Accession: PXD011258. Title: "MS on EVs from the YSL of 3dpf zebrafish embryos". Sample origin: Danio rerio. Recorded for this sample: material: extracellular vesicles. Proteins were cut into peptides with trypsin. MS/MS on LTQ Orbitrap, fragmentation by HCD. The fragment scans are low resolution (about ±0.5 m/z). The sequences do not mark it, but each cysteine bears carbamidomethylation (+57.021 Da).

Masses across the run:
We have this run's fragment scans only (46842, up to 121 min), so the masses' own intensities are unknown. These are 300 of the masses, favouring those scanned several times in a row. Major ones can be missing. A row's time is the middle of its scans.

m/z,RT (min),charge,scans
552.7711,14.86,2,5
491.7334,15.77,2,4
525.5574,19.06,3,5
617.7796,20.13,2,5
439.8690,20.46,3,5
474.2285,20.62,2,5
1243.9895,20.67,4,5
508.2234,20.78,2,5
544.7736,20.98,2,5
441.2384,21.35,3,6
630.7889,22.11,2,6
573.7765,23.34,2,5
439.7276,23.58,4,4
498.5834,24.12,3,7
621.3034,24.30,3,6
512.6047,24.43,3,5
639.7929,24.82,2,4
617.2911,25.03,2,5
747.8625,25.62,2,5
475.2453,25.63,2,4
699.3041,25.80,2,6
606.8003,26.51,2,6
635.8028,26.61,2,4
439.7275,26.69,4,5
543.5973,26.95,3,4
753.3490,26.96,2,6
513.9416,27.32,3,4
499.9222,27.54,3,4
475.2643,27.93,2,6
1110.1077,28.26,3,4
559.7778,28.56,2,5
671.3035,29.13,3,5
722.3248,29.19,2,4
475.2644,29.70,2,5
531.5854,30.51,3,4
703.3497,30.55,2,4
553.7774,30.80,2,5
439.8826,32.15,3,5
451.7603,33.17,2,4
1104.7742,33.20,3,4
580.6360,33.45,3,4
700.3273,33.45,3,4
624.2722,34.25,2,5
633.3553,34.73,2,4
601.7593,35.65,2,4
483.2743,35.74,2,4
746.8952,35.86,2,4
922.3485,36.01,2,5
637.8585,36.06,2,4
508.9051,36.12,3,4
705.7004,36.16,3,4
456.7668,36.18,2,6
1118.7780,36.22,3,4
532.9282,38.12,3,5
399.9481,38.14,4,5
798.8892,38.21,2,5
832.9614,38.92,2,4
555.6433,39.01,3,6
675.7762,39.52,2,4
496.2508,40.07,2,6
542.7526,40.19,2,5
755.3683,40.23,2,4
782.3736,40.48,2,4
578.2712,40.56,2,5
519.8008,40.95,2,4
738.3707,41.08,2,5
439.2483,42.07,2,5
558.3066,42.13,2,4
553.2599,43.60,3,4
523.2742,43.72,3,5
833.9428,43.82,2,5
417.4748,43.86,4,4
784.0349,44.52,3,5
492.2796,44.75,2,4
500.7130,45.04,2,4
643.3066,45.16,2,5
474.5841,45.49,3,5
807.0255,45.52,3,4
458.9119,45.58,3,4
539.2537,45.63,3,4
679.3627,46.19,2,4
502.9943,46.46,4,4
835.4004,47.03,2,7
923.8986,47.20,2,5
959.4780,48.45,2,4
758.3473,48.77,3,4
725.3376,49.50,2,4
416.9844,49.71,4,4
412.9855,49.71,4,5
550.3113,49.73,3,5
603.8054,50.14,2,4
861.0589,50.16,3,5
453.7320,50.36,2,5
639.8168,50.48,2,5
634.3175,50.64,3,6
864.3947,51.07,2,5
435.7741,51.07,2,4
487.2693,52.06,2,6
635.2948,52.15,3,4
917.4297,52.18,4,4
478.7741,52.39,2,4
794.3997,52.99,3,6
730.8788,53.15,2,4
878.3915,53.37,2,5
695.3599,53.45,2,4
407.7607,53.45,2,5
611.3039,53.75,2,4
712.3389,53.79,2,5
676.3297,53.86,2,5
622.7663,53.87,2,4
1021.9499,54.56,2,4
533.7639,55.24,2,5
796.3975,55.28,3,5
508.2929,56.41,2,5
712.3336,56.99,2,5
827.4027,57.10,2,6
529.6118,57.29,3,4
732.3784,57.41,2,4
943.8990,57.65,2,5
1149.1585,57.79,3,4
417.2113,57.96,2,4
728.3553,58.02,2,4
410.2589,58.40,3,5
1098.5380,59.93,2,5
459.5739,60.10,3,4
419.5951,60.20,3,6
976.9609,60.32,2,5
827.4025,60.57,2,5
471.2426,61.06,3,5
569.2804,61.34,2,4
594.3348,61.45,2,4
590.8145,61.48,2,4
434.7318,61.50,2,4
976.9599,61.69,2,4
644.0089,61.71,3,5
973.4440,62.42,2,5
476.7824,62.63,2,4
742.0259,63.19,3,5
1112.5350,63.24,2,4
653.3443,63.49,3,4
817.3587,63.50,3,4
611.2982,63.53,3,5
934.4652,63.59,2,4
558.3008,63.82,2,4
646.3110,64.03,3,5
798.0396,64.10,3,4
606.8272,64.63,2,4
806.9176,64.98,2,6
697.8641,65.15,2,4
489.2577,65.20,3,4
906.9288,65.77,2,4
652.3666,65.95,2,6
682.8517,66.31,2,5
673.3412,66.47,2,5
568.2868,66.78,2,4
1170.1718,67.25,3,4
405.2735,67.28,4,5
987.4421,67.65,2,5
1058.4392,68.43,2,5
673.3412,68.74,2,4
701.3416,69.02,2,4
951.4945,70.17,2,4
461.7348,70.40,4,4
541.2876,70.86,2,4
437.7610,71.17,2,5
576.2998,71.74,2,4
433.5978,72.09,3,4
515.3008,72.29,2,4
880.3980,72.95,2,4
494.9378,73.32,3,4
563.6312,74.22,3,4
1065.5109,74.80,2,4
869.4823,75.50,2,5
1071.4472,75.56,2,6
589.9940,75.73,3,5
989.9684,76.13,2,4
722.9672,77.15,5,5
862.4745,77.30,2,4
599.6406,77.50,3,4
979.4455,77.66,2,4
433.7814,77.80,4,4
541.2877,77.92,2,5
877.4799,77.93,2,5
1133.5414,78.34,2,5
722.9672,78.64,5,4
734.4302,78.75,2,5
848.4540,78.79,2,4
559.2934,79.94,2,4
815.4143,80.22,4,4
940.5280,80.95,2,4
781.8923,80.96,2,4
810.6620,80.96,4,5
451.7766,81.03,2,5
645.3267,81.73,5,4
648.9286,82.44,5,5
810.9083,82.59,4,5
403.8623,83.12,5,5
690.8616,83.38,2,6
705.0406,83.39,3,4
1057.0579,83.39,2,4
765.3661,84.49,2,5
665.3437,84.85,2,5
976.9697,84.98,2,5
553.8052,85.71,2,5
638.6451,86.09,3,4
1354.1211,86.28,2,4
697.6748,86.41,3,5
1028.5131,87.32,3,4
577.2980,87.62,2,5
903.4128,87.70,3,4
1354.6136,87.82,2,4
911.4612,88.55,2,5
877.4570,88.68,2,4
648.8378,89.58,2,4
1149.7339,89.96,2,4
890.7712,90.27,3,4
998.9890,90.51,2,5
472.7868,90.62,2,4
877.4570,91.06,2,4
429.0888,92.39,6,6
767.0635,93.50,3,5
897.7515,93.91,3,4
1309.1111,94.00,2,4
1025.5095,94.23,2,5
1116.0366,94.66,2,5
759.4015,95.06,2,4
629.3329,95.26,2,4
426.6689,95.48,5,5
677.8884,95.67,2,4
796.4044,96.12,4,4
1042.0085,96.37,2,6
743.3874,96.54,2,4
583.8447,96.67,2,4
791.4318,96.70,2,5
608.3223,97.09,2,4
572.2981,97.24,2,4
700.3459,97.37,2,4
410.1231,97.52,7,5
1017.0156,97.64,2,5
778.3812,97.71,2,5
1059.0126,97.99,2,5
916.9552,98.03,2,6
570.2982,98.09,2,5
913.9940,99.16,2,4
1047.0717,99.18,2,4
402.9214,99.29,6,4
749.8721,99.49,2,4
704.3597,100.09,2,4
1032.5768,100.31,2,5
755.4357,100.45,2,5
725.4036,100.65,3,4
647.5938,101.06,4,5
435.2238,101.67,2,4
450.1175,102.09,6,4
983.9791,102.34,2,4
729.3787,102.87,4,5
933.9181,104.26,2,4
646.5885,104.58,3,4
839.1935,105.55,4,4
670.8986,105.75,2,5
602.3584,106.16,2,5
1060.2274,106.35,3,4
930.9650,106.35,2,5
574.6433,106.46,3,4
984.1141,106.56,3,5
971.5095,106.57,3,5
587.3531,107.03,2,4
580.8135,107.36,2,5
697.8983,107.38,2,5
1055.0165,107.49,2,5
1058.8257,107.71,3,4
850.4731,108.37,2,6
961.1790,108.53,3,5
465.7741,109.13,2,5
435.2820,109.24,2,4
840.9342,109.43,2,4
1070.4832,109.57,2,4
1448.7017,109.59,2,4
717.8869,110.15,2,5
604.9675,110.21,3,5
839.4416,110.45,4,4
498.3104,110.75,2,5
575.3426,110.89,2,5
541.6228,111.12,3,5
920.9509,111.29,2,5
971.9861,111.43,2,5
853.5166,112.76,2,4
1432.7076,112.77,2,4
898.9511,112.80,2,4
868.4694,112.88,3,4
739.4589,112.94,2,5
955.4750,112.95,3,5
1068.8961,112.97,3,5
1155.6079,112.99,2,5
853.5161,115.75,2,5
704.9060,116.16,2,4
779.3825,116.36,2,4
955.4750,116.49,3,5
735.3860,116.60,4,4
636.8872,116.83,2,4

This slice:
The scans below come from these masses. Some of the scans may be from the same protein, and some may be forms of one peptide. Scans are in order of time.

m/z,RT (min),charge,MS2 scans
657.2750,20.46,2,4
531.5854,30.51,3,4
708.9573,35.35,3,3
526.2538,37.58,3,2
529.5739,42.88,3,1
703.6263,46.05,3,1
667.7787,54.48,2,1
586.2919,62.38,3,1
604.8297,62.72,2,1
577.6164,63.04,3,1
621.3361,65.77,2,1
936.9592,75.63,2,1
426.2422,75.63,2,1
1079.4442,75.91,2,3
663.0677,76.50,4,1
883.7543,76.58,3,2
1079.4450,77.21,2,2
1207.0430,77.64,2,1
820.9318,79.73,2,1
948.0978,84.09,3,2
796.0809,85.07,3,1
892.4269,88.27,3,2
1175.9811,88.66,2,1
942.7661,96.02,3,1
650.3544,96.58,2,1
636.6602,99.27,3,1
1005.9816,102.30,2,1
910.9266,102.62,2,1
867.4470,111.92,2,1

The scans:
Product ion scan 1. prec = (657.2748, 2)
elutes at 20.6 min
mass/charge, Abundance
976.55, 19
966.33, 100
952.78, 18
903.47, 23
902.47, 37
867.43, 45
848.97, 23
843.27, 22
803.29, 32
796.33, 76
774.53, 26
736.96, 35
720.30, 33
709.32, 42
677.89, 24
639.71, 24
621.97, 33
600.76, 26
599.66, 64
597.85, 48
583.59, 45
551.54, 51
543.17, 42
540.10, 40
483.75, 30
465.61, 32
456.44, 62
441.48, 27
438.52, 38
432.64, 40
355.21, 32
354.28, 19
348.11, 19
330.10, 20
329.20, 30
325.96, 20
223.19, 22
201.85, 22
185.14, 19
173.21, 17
Interpretation: none found

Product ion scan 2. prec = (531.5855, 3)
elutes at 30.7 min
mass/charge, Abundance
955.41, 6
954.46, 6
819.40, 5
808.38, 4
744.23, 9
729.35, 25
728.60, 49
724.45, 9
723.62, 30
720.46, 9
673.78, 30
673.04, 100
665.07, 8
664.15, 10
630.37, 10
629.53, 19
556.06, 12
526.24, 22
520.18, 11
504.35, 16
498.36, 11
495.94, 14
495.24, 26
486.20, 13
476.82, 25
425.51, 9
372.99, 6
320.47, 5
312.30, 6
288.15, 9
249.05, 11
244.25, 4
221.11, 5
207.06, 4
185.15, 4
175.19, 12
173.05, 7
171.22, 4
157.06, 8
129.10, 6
Interpretation: M[+15.9949]TSFRPISCANHR
Chance of being right: 0.99
From: Beta-crystallin A4 (cryba4, Q52JI7)
Interpreted peaks: 673.04 (y11²⁺), 723.62 (y12²⁺), 629.53 (y10²⁺), 175.19 (y1), 556.06 (y9²⁺), 249.05 (b2), 744.23 (y6), 425.51 (b7²⁺), 312.30 (y2), 954.46 (y8), 372.99 (y6²⁺), 221.11 (a2)

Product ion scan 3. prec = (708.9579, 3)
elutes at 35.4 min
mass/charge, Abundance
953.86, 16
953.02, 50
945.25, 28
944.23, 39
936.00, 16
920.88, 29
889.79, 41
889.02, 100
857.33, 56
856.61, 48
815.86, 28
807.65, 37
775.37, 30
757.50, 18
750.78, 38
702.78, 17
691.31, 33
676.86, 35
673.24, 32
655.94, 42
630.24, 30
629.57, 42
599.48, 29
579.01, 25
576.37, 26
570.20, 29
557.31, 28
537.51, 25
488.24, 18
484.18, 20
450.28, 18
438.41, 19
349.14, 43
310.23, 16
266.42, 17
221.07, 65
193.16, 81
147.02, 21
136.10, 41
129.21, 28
Interpretation: GYQYIM[+15.9949]ECDRHCGEYK
Chance of being right: 0.99
From: Beta-crystallin A4 (cryba4, Q52JI7)
Interpreted peaks: 889.02 (y13²⁺), 193.16 (a2), 221.07 (b2), 953.02 (y14²⁺), 349.14 (b3), 136.10 (imm Y), 750.78 (y11²⁺), 807.65 (y12²⁺), 129.21 (y1-H2O), 147.02 (y1), 484.18 (a4), 310.23 (y2)

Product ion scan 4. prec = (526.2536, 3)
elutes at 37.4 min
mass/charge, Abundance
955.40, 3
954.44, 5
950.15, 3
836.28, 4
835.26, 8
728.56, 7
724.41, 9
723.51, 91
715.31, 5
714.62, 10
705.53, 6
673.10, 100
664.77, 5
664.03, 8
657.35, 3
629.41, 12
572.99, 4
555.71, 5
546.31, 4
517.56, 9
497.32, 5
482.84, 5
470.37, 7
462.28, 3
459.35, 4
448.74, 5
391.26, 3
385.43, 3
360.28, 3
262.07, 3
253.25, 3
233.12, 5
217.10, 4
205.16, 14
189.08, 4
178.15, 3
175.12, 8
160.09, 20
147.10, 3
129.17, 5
Compared with scan 2, the neutral mass is about 16.00 Da lighter. Shared peaks include scan 2's y1, y8, y9²⁺, y10²⁺, y11²⁺ and y12²⁺. Shifted by that mass: scan 2's b2 to 233.12.
Interpretation: MTSFRPISCANHR
Chance of being right: 0.99
From: Beta-crystallin A4 (cryba4, Q52JI7)
Interpreted peaks: 673.10 (y11²⁺), 723.51 (y12²⁺), 205.16 (a2), 629.41 (y10²⁺), 714.62 (y12-H2O²⁺), 175.12 (y1), 233.12 (b2), 954.44 (y8), 497.32 (y4), 555.71 (y9²⁺), 657.35 (y5), 955.40 (y8 13C)

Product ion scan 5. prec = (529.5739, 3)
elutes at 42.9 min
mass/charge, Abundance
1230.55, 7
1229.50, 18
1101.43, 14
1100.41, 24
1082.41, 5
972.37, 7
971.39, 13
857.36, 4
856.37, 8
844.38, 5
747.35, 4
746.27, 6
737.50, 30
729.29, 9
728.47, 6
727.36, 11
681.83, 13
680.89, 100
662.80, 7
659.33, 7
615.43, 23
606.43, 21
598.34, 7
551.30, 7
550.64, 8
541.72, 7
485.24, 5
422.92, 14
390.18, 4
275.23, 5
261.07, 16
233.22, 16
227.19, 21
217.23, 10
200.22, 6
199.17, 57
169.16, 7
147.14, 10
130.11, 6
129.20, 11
Interpretation: LLMEEDEECYKK
Chance of being right: 0.99
From: Large ribosomal subunit protein uL18 (rpl5b, Q6IQB1)
Interpreted peaks: 680.89 (y10²⁺), 199.17 (a2), 737.50 (y11²⁺), 1100.41 (y8), 615.43 (y9²⁺), 606.43 (y9-H2O²⁺), 227.19 (b2), 1229.50 (y9), 1101.43 (y8 13C), 971.39 (y7), 129.20 (y1-H2O or y2-H2O²⁺), 727.36 (y5), 147.14 (y1), 550.64 (y8²⁺), 856.37 (y6), 1230.55 (y9 13C), 541.72 (y8-H2O²⁺), 972.37 (y7 13C), 728.47 (y5 13C), 275.23 (y2), 1082.41 (y8-H2O), 857.36 (y6 13C)

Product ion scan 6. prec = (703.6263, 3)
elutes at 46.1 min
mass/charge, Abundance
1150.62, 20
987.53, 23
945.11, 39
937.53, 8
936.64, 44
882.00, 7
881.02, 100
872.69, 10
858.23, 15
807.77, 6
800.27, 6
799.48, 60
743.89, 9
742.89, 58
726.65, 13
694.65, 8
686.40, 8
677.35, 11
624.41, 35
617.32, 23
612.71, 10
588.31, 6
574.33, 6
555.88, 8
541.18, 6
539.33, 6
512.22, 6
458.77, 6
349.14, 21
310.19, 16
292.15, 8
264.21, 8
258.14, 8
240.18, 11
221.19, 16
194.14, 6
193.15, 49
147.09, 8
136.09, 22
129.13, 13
Against scan 3, this peptide measures about 15.99 Da lighter. Recurring here: scan 3's b2, b3, y1 and y2. Shifted by that mass, divided by the ion's charge: scan 3's y11²⁺ to 742.89, y12²⁺ to 799.48, y13²⁺ to 881.02, y14²⁺ to 945.11.
Interpretation: GYQYIMECDRHCGEYK
Chance of being right: 0.99
From: Beta-crystallin A4 (cryba4, Q52JI7)
Interpreted peaks: 881.02 (y13²⁺), 799.48 (y12²⁺), 742.89 (y11²⁺), 193.15 (a2), 945.11 (y14²⁺), 136.09 (imm Y), 349.14 (b3), 310.19 (y2), 221.19 (b2), 129.13 (y1-H2O), 677.35 (y10²⁺), 612.71 (y9²⁺), 292.15 (y2-H2O), 147.09 (y1), 512.22 (b4), 807.77 (b12²⁺)

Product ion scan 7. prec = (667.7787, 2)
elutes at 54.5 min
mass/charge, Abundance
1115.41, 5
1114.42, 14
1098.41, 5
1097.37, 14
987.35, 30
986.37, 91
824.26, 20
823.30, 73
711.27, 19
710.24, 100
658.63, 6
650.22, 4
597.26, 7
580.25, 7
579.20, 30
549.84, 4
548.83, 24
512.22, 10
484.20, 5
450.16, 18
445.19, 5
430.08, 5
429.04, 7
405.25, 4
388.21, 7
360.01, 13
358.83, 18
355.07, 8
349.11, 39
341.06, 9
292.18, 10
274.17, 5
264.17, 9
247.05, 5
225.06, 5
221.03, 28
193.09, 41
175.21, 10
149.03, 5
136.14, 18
Against scan 6, this peptide measures about 774.31 Da lighter. Shared peaks include that scan's b2, b3 and b4.
Interpretation: GYQYIMECDR
Chance of being right: 0.99
From: Beta-crystallin A4 (cryba4, Q52JI7)
Interpreted peaks: 710.24 (y5), 986.37 (y7), 823.30 (y6), 193.09 (a2), 349.11 (b3), 579.20 (y4), 987.35 (y7 13C), 221.03 (b2), 548.83 (y8-H2O²⁺), 824.26 (y6 13C), 711.27 (y5 13C), 136.14 (imm Y), 450.16 (y3), 1097.37 (y8-NH3), 1114.42 (y8), 512.22 (b4), 175.21 (y1), 580.25 (y4 13C), 597.26 (a5), 658.63 (precursor-H2O²⁺), 1115.41 (y8 13C), 1098.41 (y8-NH3 13C), 484.20 (a4)

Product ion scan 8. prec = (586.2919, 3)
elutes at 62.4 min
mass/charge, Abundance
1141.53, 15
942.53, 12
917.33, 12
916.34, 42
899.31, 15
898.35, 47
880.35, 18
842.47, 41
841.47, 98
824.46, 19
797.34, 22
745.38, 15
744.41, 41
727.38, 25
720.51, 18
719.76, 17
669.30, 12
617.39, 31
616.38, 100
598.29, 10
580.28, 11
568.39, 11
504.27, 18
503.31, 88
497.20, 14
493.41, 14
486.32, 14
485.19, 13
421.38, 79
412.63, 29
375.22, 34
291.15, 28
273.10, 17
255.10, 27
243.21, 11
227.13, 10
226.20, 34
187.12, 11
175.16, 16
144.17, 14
Interpretation: [+42.0106]-EFGSHSQTPQIQSIR
Chance of being right: 0.60
Competing matches: another sequence or form, probability 0.40
From: Beta-crystallin A4 (cryba4, Q52JI7), if the peptide is right
Interpreted peaks: 616.38 (y5), 841.47 (y7), 503.31 (y4), 421.38 (y7²⁺), 898.35 (b8-H2O), 916.34 (b8), 744.41 (y6), 842.47 (y7 13C), 375.22 (y3), 617.39 (y5 13C), 291.15 (a2), 727.38 (y6-NH3), 797.34 (b7-H2O), 824.46 (y7-NH3), 504.27 (y4 13C), 719.76 (y13²⁺), 175.16 (y1), 899.31 (b8-H2O 13C), 1141.53 (b10), 745.38 (y6 13C), 486.32 (y4-NH3), 485.19 (y4-H2O), 669.30 (b6-H2O), 917.33 (b8 13C), 942.53 (y8), 580.28 (precursor-H2O³⁺), 598.29 (y5-H2O)

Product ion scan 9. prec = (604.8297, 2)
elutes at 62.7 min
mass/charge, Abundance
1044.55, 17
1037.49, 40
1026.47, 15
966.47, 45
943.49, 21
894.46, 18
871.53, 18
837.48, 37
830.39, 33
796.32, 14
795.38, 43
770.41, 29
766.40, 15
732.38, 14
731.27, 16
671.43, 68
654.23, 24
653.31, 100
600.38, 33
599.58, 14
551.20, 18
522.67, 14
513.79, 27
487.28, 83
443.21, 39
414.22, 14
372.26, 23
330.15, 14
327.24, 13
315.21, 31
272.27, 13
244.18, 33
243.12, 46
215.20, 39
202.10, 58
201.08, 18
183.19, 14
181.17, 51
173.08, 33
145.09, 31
Interpretation: LEAEINTYKK
Chance of being right: 0.25
Competing matches: another sequence or form, probability 0.75
From: Keratin, type I cytoskeletal 18b (krt18b, Q6PHE4) (or a close relative), if the peptide is right
Interpreted peaks: 653.31 (y5), 243.12 (b2), 966.47 (y8), 215.20 (a2), 443.21 (b4), 654.23 (y5 13C), 1044.55 (b9-H2O), 766.40 (y6), 327.24 (y5²⁺)

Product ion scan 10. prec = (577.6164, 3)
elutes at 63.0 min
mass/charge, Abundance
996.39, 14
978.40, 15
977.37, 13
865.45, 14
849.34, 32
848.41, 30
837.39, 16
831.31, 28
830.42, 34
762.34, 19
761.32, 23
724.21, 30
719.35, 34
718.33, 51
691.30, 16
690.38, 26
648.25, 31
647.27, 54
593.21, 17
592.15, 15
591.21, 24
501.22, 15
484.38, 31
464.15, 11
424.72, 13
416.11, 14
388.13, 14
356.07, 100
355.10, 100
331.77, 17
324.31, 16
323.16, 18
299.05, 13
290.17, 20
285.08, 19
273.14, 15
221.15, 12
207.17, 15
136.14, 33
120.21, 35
Interpretation: unidentified

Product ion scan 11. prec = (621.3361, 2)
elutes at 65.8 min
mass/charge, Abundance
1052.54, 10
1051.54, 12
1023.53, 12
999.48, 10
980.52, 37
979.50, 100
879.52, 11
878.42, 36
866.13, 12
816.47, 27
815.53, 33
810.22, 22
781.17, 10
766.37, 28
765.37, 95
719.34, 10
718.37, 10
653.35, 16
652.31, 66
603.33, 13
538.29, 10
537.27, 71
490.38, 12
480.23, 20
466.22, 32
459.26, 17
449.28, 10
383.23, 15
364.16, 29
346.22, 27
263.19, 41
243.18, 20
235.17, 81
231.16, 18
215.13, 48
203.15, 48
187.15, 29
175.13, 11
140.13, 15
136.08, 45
Interpretation: none found

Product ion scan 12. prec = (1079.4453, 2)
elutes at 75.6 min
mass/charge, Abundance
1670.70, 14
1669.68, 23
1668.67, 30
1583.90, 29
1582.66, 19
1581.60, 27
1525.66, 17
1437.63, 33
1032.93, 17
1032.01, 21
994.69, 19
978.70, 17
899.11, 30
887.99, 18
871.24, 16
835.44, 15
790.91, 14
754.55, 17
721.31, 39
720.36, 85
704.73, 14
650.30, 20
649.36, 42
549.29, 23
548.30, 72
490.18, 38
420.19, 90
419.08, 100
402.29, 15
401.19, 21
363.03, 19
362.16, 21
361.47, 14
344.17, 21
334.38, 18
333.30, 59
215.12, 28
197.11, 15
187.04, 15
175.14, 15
Interpretation: [+42.0106]-M[+15.9949]ATQSDLM[+15.9949]ELEMAMDPDR
Chance of being right: 0.70
Competing matches: [+42.0106]-M[+15.9949]ATQSDLMELEMAM[+15.9949]DPDR, probability 0.15; another sequence or form, probability 0.15
The site of the modification is ambiguous.
From: Catenin beta-1 (ctnnb1, F1QGH7)
Interpreted peaks (first sequence): 490.18 (b4), 1437.63 (b12-NH3), 1668.67 (y14), 899.11 (y15²⁺), 1581.60 (y13), 1669.68 (y14 13C), 344.17 (b3-H2O), 362.16 (b3), 1582.66 (y13 13C), 1525.66 (b13), 175.14 (y1), 835.44 (y7)

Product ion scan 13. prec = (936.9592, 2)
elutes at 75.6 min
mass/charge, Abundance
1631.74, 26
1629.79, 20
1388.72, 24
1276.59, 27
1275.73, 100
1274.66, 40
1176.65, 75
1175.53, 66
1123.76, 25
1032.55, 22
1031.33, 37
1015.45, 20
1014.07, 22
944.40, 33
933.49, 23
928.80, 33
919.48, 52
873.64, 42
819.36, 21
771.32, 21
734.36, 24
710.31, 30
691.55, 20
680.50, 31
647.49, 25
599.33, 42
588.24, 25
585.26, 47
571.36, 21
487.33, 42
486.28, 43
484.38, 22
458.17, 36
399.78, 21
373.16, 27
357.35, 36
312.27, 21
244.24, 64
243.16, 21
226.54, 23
Interpretation: IEGDAIVCAAYSHELPK
Chance of being right: 0.99
From: a variant or close relative of Large ribosomal subunit protein uL18 (rpl5b, Q6IQB1)
Interpreted peaks: 1175.53 (y10), 244.24 (y2), 486.28 (y4 or b5), 873.64 (y7), 599.33 (b6), 1274.66 (y11), 357.35 (y3), 944.40 (y8), 928.80 (precursor-NH3²⁺), 710.31 (y6), 588.24 (y10²⁺), 571.36 (a6), 243.16 (b2), 1015.45 (y9), 1629.79 (b15)

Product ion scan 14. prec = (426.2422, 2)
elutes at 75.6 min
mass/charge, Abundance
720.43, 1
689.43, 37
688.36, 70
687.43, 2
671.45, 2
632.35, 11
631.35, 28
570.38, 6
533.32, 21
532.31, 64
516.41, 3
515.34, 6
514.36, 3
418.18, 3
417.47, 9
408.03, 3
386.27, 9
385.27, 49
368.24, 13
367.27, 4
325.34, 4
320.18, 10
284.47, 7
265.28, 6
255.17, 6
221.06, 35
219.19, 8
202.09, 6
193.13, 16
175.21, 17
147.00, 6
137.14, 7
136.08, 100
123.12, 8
Interpretation: YGVFPLR
Chance of being right: 0.90
From: DNA topoisomerase 2 (top2b, Q1LUT2)
Interpreted peaks: 688.36 (y6), 532.31 (y4), 385.27 (y3), 689.43 (y6 13C), 221.06 (b2), 631.35 (y5), 533.32 (y4 13C), 175.21 (y1), 193.13 (a2), 368.24 (y3-NH3), 632.35 (y5 13C), 320.18 (b3), 386.27 (y3 13C), 417.47 (precursor-H2O²⁺), 515.34 (y4-NH3), 367.27 (y3-H2O), 514.36 (y4-H2O), 671.45 (y6-NH3)

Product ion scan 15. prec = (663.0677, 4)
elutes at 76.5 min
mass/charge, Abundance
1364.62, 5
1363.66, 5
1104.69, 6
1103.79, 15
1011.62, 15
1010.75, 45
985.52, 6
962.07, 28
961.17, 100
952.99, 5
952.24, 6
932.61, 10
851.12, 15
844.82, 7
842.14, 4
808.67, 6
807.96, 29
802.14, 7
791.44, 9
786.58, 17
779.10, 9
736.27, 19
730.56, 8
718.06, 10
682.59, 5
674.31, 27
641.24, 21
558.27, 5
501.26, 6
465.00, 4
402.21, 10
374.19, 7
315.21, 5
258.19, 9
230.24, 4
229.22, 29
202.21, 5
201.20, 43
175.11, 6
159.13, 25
Interpretation: VESGAWVGYEHASYQGHQFVLER
Chance of being right: 0.99
From: Beta-crystallin A4 (cryba4, Q52JI7)
Interpreted peaks: 961.17 (y16²⁺), 1010.75 (y17²⁺), 201.20 (a2), 807.96 (y21³⁺), 229.22 (b2), 674.31 (y17³⁺), 159.13 (imm W), 641.24 (y16³⁺), 736.27 (y18³⁺), 786.58 (y13²⁺ or b8), 851.12 (y14²⁺ or y22³⁺), 1103.79 (y18²⁺), 718.06 (y12²⁺), 932.61 (y15²⁺), 791.44 (y6), 779.10 (y20³⁺), 952.24 (y16-H2O²⁺), 985.52 (y8), 175.11 (y1), 1363.66 (y11), 1364.62 (y11 13C), 682.59 (y11²⁺), 842.14 (y14-H2O²⁺), 465.00 (y7²⁺)

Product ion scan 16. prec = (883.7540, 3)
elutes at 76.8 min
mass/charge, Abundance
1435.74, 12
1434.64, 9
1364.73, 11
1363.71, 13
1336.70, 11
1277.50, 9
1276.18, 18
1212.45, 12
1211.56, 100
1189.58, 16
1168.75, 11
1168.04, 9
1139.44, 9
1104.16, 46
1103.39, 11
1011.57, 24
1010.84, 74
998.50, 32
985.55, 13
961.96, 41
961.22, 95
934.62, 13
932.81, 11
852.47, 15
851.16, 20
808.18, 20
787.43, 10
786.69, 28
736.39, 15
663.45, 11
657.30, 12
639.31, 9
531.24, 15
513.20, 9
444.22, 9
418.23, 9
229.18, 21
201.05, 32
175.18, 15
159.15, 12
The same neutral mass as scan 15, in a different charge state and at about the same time. Shared peaks include that scan's y1, y8, y11, y15²⁺, y16²⁺, y17²⁺, y18²⁺ and y18³⁺.
Interpretation: VESGAWVGYEHASYQGHQFVLER
Chance of being right: 0.99
From: Beta-crystallin A4 (cryba4, Q52JI7)
Interpreted peaks: 1211.56 (y21²⁺), 961.22 (y16²⁺), 1010.84 (y17²⁺), 201.05 (a2), 786.69 (y13²⁺), 229.18 (b2), 851.16 (y14²⁺), 852.47 (b16-H2O²⁺), 736.39 (y18³⁺), 175.18 (y1), 1363.71 (y11), 985.55 (y8), 159.15 (imm W), 663.45 (y5), 1103.39 (y18²⁺), 1364.73 (y11 13C), 932.81 (y15²⁺), 1434.64 (y12), 1168.04 (y20²⁺), 444.22 (b5), 1139.44 (y19²⁺)

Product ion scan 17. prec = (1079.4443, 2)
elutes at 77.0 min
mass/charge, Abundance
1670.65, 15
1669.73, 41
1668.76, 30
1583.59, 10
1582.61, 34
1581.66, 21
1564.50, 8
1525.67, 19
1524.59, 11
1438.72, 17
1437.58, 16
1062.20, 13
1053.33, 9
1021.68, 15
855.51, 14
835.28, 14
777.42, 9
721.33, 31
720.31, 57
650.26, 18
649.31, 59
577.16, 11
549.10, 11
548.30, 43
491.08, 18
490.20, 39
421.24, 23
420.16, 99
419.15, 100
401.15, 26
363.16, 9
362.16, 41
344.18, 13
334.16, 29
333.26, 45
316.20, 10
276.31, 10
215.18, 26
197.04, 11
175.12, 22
Interpretation: [+42.0106]-M[+15.9949]ATQSDLMELEMAM[+15.9949]DPDR
Chance of being right: 0.50
Competing matches: [+42.0106]-M[+15.9949]ATQSDLM[+15.9949]ELEMAMDPDR, probability 0.40; another sequence or form, probability 0.10
The site of the modification is ambiguous.
From: Catenin beta-1 (ctnnb1, F1QGH7)
Interpreted peaks (first sequence): 649.31 (y5), 720.31 (y6), 362.16 (b3), 490.20 (b4), 721.33 (y6 13C), 1668.76 (y14), 175.12 (y1), 1581.66 (y13), 650.26 (y5 13C), 1438.72 (b12), 835.28 (y14²⁺), 344.18 (b3-H2O), 577.16 (b5), 777.42 (a7), 363.16 (b3 13C)

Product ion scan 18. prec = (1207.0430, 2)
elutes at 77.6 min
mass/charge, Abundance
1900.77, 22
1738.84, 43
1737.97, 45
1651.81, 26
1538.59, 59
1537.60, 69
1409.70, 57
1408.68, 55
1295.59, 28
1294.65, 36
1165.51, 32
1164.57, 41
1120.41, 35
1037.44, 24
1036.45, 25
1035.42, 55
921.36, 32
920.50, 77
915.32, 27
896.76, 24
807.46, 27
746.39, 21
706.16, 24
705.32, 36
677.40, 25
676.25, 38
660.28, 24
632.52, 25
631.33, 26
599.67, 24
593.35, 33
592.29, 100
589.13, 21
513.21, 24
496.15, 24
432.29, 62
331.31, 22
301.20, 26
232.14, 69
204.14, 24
Interpretation: VLGENYSLEDEEDSQICTVGR
Chance of being right: 0.99
From: 116 kDa U5 small nuclear ribonucleoprotein component isoform X1 (eftud2, A0AC58IHT3)
Interpreted peaks: 592.29 (y5), 920.50 (y8), 1537.60 (y13), 232.14 (y2), 432.29 (y4), 1538.59 (y13 13C), 1409.70 (y12 13C), 1035.42 (y9), 1408.68 (y12), 1737.97 (y15), 1738.84 (y15 13C), 1164.57 (y10), 676.25 (b6), 705.32 (y6), 1120.41 (b10), 593.35 (y5 13C), 1165.51 (y10 13C), 921.36 (y8 13C), 1036.45 (y9 13C), 496.15 (b5-NH3), 513.21 (b5), 331.31 (y3), 1900.77 (y16), 746.39 (b7-NH3)

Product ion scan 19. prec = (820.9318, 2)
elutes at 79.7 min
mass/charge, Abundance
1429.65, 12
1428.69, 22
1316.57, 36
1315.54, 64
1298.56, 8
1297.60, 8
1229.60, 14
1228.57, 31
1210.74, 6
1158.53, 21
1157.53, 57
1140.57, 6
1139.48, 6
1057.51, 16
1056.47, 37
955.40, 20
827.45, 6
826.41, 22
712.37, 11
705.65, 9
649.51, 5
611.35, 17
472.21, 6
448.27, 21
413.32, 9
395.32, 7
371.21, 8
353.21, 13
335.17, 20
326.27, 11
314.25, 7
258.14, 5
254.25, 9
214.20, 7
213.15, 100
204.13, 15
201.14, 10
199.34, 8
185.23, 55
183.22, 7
Interpretation: unknown

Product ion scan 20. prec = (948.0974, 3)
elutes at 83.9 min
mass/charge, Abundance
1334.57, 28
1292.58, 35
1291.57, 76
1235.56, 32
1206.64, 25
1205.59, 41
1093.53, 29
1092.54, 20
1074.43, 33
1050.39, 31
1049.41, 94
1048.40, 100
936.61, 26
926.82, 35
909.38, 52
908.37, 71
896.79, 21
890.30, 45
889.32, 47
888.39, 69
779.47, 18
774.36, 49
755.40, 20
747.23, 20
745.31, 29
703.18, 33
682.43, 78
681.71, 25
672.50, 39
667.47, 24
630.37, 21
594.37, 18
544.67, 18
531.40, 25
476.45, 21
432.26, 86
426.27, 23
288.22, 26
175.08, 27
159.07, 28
Interpretation: KGELSDDYPSLQAM[+15.9949]GWCNNEVGSLR
Chance of being right: 0.99
From: Beta-crystallin A4 (cryba4, Q52JI7)
Interpreted peaks: 1048.40 (y9), 432.26 (y4), 1291.57 (y11), 908.37 (b8), 888.39 (y8), 909.38 (b8 13C), 774.36 (y7), 889.32 (y8 13C), 1205.59 (b11), 1292.58 (y11 13C), 703.18 (b13²⁺), 1074.43 (b10-H2O), 745.31 (b7), 1334.57 (b24²⁺), 159.07 (imm W), 175.08 (y1), 288.22 (y2), 531.40 (y5), 1206.64 (b11 13C), 667.47 (b12²⁺), 630.37 (b6), 755.40 (y13²⁺), 1092.54 (b10), 594.37 (b11-H2O²⁺)

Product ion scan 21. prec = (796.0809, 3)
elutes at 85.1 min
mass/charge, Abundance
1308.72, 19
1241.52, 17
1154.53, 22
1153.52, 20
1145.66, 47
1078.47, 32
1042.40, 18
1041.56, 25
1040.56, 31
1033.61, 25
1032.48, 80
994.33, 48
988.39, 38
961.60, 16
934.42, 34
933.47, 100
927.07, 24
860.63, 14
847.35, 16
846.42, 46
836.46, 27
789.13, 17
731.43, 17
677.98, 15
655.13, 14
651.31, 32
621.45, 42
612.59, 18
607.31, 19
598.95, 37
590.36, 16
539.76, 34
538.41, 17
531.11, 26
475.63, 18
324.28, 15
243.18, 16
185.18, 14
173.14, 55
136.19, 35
Interpretation: GTIHELGQNQYLVSGEVSVLDK
Chance of being right: 0.90
From: DNA topoisomerase 2 (top2b, Q1LUT2)
Interpreted peaks: 933.47 (y9), 1032.48 (y10), 1145.66 (y11), 846.42 (y8), 621.45 (b11²⁺), 136.19 (imm Y), 934.42 (y9 13C), 539.76 (b10²⁺), 1078.47 (b10), 651.31 (b6), 836.46 (b8), 1033.61 (y10 13C), 1308.72 (y12), 475.63 (b9²⁺), 1241.52 (b11), 847.35 (y8 13C), 677.98 (b12²⁺), 655.13 (y12²⁺)

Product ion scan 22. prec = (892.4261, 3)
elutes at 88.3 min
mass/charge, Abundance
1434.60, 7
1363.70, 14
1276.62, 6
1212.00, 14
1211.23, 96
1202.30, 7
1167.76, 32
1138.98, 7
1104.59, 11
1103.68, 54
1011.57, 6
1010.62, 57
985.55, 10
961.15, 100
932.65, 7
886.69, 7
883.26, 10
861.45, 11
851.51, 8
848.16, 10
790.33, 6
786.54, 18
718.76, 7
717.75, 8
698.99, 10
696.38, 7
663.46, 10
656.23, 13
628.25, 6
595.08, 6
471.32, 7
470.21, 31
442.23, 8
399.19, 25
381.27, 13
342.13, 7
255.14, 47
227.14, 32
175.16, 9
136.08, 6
Against scan 15, this peptide measures about 26.01 Da heavier. Recurring here: that scan's y1, y8, y11, y12²⁺, y15²⁺, y16²⁺, y17²⁺ and y18²⁺. Moved by the same mass: that scan's b2 to 255.14.
Interpretation: [+26.0157]-VESGAWVGYEHASYQGHQFVLER
Chance of being right: 0.85
Competing matches: another sequence or form, probability 0.15
From: Beta-crystallin A4 (cryba4, Q52JI7)
Interpreted peaks: 961.15 (y16²⁺), 1211.23 (y21²⁺), 1010.62 (y17²⁺), 1103.68 (y18²⁺), 255.14 (b2), 1167.76 (y20²⁺), 227.14 (a2), 470.21 (b5), 399.19 (b4), 786.54 (y13²⁺), 1363.70 (y11), 656.23 (b6), 381.27 (b4-H2O), 985.55 (y8), 663.46 (y5), 175.16 (y1), 717.75 (y12²⁺), 442.23 (a5), 1138.98 (y19²⁺), 886.69 (precursor-H2O³⁺), 342.13 (b3), 1202.30 (y21-H2O²⁺), 1434.60 (y12), 471.32 (b5 13C), 932.65 (y15²⁺), 1276.62 (y10), 628.25 (a6), 136.08 (imm Y)

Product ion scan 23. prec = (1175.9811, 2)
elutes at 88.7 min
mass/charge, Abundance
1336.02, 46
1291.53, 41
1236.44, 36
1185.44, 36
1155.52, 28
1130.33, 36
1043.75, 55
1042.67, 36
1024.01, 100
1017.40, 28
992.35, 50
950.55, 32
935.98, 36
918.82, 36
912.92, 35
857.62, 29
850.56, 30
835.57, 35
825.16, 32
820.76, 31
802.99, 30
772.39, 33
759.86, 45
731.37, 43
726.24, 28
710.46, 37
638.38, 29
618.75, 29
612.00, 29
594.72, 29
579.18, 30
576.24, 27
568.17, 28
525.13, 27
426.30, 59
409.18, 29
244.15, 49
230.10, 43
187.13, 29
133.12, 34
Interpretation: DNLTLWTSENQGDEGDAGEGEN
Chance of being right: 0.60
Competing matches: another sequence or form, probability 0.40
From: 14-3-3 protein beta/alpha-A (ywhaba, Q5PRD0), if the peptide is right
Interpreted peaks: 426.30 (b4-H2O), 992.35 (y10), 230.10 (b2), 1291.53 (y13), 133.12 (y1), 726.24 (b6-NH3), 576.24 (y6)

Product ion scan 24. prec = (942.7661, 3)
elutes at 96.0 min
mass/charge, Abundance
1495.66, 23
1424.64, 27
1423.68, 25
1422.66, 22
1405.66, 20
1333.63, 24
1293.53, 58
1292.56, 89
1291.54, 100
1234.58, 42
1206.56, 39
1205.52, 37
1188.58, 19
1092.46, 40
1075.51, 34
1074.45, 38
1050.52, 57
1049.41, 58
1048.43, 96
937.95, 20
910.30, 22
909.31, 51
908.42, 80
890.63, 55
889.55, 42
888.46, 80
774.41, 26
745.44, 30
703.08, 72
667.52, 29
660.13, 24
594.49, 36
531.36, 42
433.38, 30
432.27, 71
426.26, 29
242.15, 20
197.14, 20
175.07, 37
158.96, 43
Against scan 20, this peptide measures about 15.99 Da lighter. The peaks in common include scan 20's b13²⁺, y1, y4, y5, y7, y8, y9 and y11.
Interpretation: KGELSDDYPSLQAMGWCNNEVGSLR
Chance of being right: 0.99
From: Beta-crystallin A4 (cryba4, Q52JI7)
Interpreted peaks: 1291.54 (y11), 1048.43 (y9), 1292.56 (y11 13C), 908.42 (b8), 888.46 (y8), 703.08 (b13²⁺), 432.27 (y4), 1049.41 (y9 13C), 909.31 (b8 13C), 158.96 (imm W), 531.36 (y5), 1234.58 (y10), 889.55 (y8 13C), 1092.46 (b10), 1074.45 (b10-H2O), 175.07 (y1), 1205.52 (b11), 745.44 (b7), 667.52 (b12²⁺), 774.41 (y7), 1333.63 (b12), 1422.66 (y12), 1405.66 (y12-NH3), 1188.58 (b11-NH3)

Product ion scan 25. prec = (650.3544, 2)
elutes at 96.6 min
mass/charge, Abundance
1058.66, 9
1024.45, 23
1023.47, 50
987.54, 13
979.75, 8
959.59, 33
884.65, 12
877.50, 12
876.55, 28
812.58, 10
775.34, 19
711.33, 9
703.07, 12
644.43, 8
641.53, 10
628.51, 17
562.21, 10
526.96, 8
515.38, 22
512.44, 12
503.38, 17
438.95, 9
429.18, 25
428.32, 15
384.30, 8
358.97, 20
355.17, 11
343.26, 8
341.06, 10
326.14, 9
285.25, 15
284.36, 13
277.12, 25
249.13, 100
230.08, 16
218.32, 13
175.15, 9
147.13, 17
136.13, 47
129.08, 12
Interpretation: YIFTM[+15.9949]LSPLAK
Chance of being right: 0.99
From: DNA topoisomerase 2 (top2b, Q1LUT2)
Interpreted peaks: 249.13 (a2), 1023.47 (y9), 876.55 (y8), 277.12 (b2), 1024.45 (y9 13C), 515.38 (y5), 775.34 (y7), 147.13 (y1), 628.51 (y6), 428.32 (y4), 218.32 (y2), 129.08 (y1-H2O), 512.44 (y9²⁺), 877.50 (y8 13C), 641.53 (precursor-H2O²⁺), 438.95 (y8²⁺)

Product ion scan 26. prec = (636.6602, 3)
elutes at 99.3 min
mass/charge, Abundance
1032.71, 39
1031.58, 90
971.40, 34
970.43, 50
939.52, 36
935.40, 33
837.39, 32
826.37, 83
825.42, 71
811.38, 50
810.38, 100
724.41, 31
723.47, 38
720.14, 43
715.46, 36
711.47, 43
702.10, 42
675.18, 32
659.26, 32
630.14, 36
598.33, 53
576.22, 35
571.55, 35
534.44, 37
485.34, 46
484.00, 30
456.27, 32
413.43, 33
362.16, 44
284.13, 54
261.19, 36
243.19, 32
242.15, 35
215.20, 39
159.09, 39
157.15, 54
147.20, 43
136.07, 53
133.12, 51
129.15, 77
Interpretation: AIYHILNLCSFDVTNK
Chance of being right: 0.99
From: V-type proton ATPase subunit a (atp6v0a2b, A2BEG0)
Interpreted peaks: 810.38 (y7), 129.15 (y1-H2O), 825.42 (b7), 157.15 (a2), 136.07 (imm Y), 598.33 (b5), 811.38 (y7 13C), 970.43 (y8), 485.34 (b4), 362.16 (y3), 711.47 (b6), 147.20 (y1), 723.47 (y6), 261.19 (y2), 576.22 (y5), 971.40 (y8 13C), 413.43 (b7²⁺)

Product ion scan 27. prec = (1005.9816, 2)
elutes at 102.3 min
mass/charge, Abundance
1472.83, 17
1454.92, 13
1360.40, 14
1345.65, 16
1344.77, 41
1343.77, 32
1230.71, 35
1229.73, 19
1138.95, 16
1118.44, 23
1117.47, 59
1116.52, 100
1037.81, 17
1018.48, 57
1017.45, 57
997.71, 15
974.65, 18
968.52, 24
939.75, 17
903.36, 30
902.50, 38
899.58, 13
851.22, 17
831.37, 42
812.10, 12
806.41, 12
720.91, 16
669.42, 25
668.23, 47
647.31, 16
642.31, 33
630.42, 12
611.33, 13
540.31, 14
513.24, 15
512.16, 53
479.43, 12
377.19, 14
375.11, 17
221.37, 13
Interpretation: FTSGFQNIVDAYGVSSYR
Chance of being right: 0.99
From: V-type proton ATPase subunit a (atp6v0a2b, A2BEG0)
Interpreted peaks: 1116.52 (y10), 1117.47 (y10 13C), 1017.45 (y9), 512.16 (y4), 668.23 (y6 or b6), 831.37 (y7), 902.50 (y8), 1343.77 (y12), 1229.73 (y11), 375.11 (b4-H2O), 513.24 (y4 13C), 540.31 (b5), 611.33 (y5)

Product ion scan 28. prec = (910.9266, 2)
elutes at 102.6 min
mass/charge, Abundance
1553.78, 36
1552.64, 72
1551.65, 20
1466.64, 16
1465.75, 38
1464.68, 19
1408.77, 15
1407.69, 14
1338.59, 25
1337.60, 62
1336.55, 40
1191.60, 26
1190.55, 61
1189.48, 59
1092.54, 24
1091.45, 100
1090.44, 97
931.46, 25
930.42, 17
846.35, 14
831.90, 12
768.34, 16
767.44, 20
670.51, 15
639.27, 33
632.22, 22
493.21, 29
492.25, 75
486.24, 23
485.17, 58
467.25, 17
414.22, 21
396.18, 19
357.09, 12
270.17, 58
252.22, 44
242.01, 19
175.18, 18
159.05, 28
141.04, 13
Interpretation: [+42.0106]-VQSGAFVCYQFPGYR
Chance of being right: 0.85
Competing matches: another sequence or form, probability 0.15
From: Beta-crystallin A4 (cryba4, Q52JI7)
Interpreted peaks: 1090.44 (y8), 492.25 (y4), 1189.48 (y9), 270.17 (b2), 485.17 (b5), 252.22 (b2-H2O), 1336.55 (y10), 639.27 (y5), 493.21 (y4 13C), 486.24 (b5 13C), 632.22 (b6), 414.22 (b4), 767.44 (y6 or y13-H2O²⁺), 1551.65 (y13), 396.18 (b4-H2O), 1464.68 (y12), 242.01 (a2), 175.18 (y1), 930.42 (y7), 467.25 (b5-H2O), 1407.69 (y11), 357.09 (b3)

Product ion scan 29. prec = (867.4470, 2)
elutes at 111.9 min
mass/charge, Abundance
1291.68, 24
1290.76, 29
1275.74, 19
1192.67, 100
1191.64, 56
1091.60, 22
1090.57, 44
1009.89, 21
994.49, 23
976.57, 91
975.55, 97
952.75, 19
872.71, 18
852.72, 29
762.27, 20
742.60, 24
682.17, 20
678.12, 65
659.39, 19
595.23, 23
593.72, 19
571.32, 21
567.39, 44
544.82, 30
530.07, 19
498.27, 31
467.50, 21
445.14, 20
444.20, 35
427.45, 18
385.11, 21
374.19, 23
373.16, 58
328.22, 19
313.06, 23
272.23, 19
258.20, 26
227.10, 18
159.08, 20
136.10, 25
Interpretation: AWDAVTDPTVGFLVSR
Chance of being right: 0.90
From: Sodium-dependent lysophosphatidylcholine symporter 1-A (mfsd2aa, Q5U3U7) (or a close relative)
Interpreted peaks: 975.55 (y9), 373.16 (b3), 1191.64 (y11), 1090.57 (y10), 444.20 (b4), 1290.76 (y12), 258.20 (b2), 1291.68 (y12 13C), 1091.60 (y10 13C), 159.08 (imm W)

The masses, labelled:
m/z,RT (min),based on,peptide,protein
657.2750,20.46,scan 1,unassigned,-
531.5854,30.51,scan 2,M[+15.9949]TSFRPISCANHR,cryba4
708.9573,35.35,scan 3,GYQYIM[+15.9949]ECDRHCGEYK,cryba4
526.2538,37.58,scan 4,MTSFRPISCANHR,cryba4
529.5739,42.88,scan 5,LLMEEDEECYKK,rpl5b
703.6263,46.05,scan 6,GYQYIMECDRHCGEYK,cryba4
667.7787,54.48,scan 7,GYQYIMECDR,cryba4
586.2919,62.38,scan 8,[+42.0106]-EFGSHSQTPQIQSIR (uncertain),"cryba4, if the peptide is right"
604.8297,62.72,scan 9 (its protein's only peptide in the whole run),LEAEINTYKK (only a guess),"krt18b (or a close relative), if the peptide is right (rests on one peptide)"
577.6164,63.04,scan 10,unassigned,-
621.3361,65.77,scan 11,unassigned,-
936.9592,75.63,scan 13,IEGDAIVCAAYSHELPK,a variant or close relative of rpl5b
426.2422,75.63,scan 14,YGVFPLR,top2b
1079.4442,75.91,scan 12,[+42.0106]-M[+15.9949]ATQSDLM[+15.9949]ELEMAMDPDR (site uncertain),ctnnb1
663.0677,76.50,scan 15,VESGAWVGYEHASYQGHQFVLER,cryba4
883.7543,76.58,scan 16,VESGAWVGYEHASYQGHQFVLER,cryba4
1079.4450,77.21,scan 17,[+42.0106]-M[+15.9949]ATQSDLMELEMAM[+15.9949]DPDR (site uncertain),ctnnb1
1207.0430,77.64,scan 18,VLGENYSLEDEEDSQICTVGR,eftud2
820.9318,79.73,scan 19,unassigned,-
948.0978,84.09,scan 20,KGELSDDYPSLQAM[+15.9949]GWCNNEVGSLR,cryba4
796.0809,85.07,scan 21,GTIHELGQNQYLVSGEVSVLDK,top2b
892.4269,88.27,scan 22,[+26.0157]-VESGAWVGYEHASYQGHQFVLER,cryba4
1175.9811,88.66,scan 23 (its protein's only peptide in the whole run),DNLTLWTSENQGDEGDAGEGEN (uncertain),"ywhaba, if the peptide is right (rests on one peptide)"
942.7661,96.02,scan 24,KGELSDDYPSLQAMGWCNNEVGSLR,cryba4
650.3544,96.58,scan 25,YIFTM[+15.9949]LSPLAK,top2b
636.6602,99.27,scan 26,AIYHILNLCSFDVTNK,atp6v0a2b
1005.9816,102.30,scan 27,FTSGFQNIVDAYGVSSYR,atp6v0a2b
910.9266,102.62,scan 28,[+42.0106]-VQSGAFVCYQFPGYR,cryba4
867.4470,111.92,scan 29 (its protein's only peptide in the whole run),AWDAVTDPTVGFLVSR,mfsd2aa (or a close relative) (rests on one peptide)

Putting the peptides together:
- Scans 2, 3, 4, 6, 7, 15, 16, 20, 22, 24 and 28: 6 peptides of Beta-crystallin A4 (cryba4, Q52JI7). These scans cover residues 49-71, 91-103 and 119-174 of its 196 residues. Scan 8 may belong here too.
- Scans 5 and 13: 2 peptides of Large ribosomal subunit protein uL18 (rpl5b, Q6IQB1) or of its close relatives.
- Scans 14, 21 and 25: 3 peptides of DNA topoisomerase 2 (top2b, Q1LUT2). These scans cover residues 501-507, 825-835 and 917-938 of its 1618 residues.
- Scans 26 and 27: 2 peptides of V-type proton ATPase subunit a (atp6v0a2b, A2BEG0). These scans cover residues 310-325 and 378-395 of its 849 residues.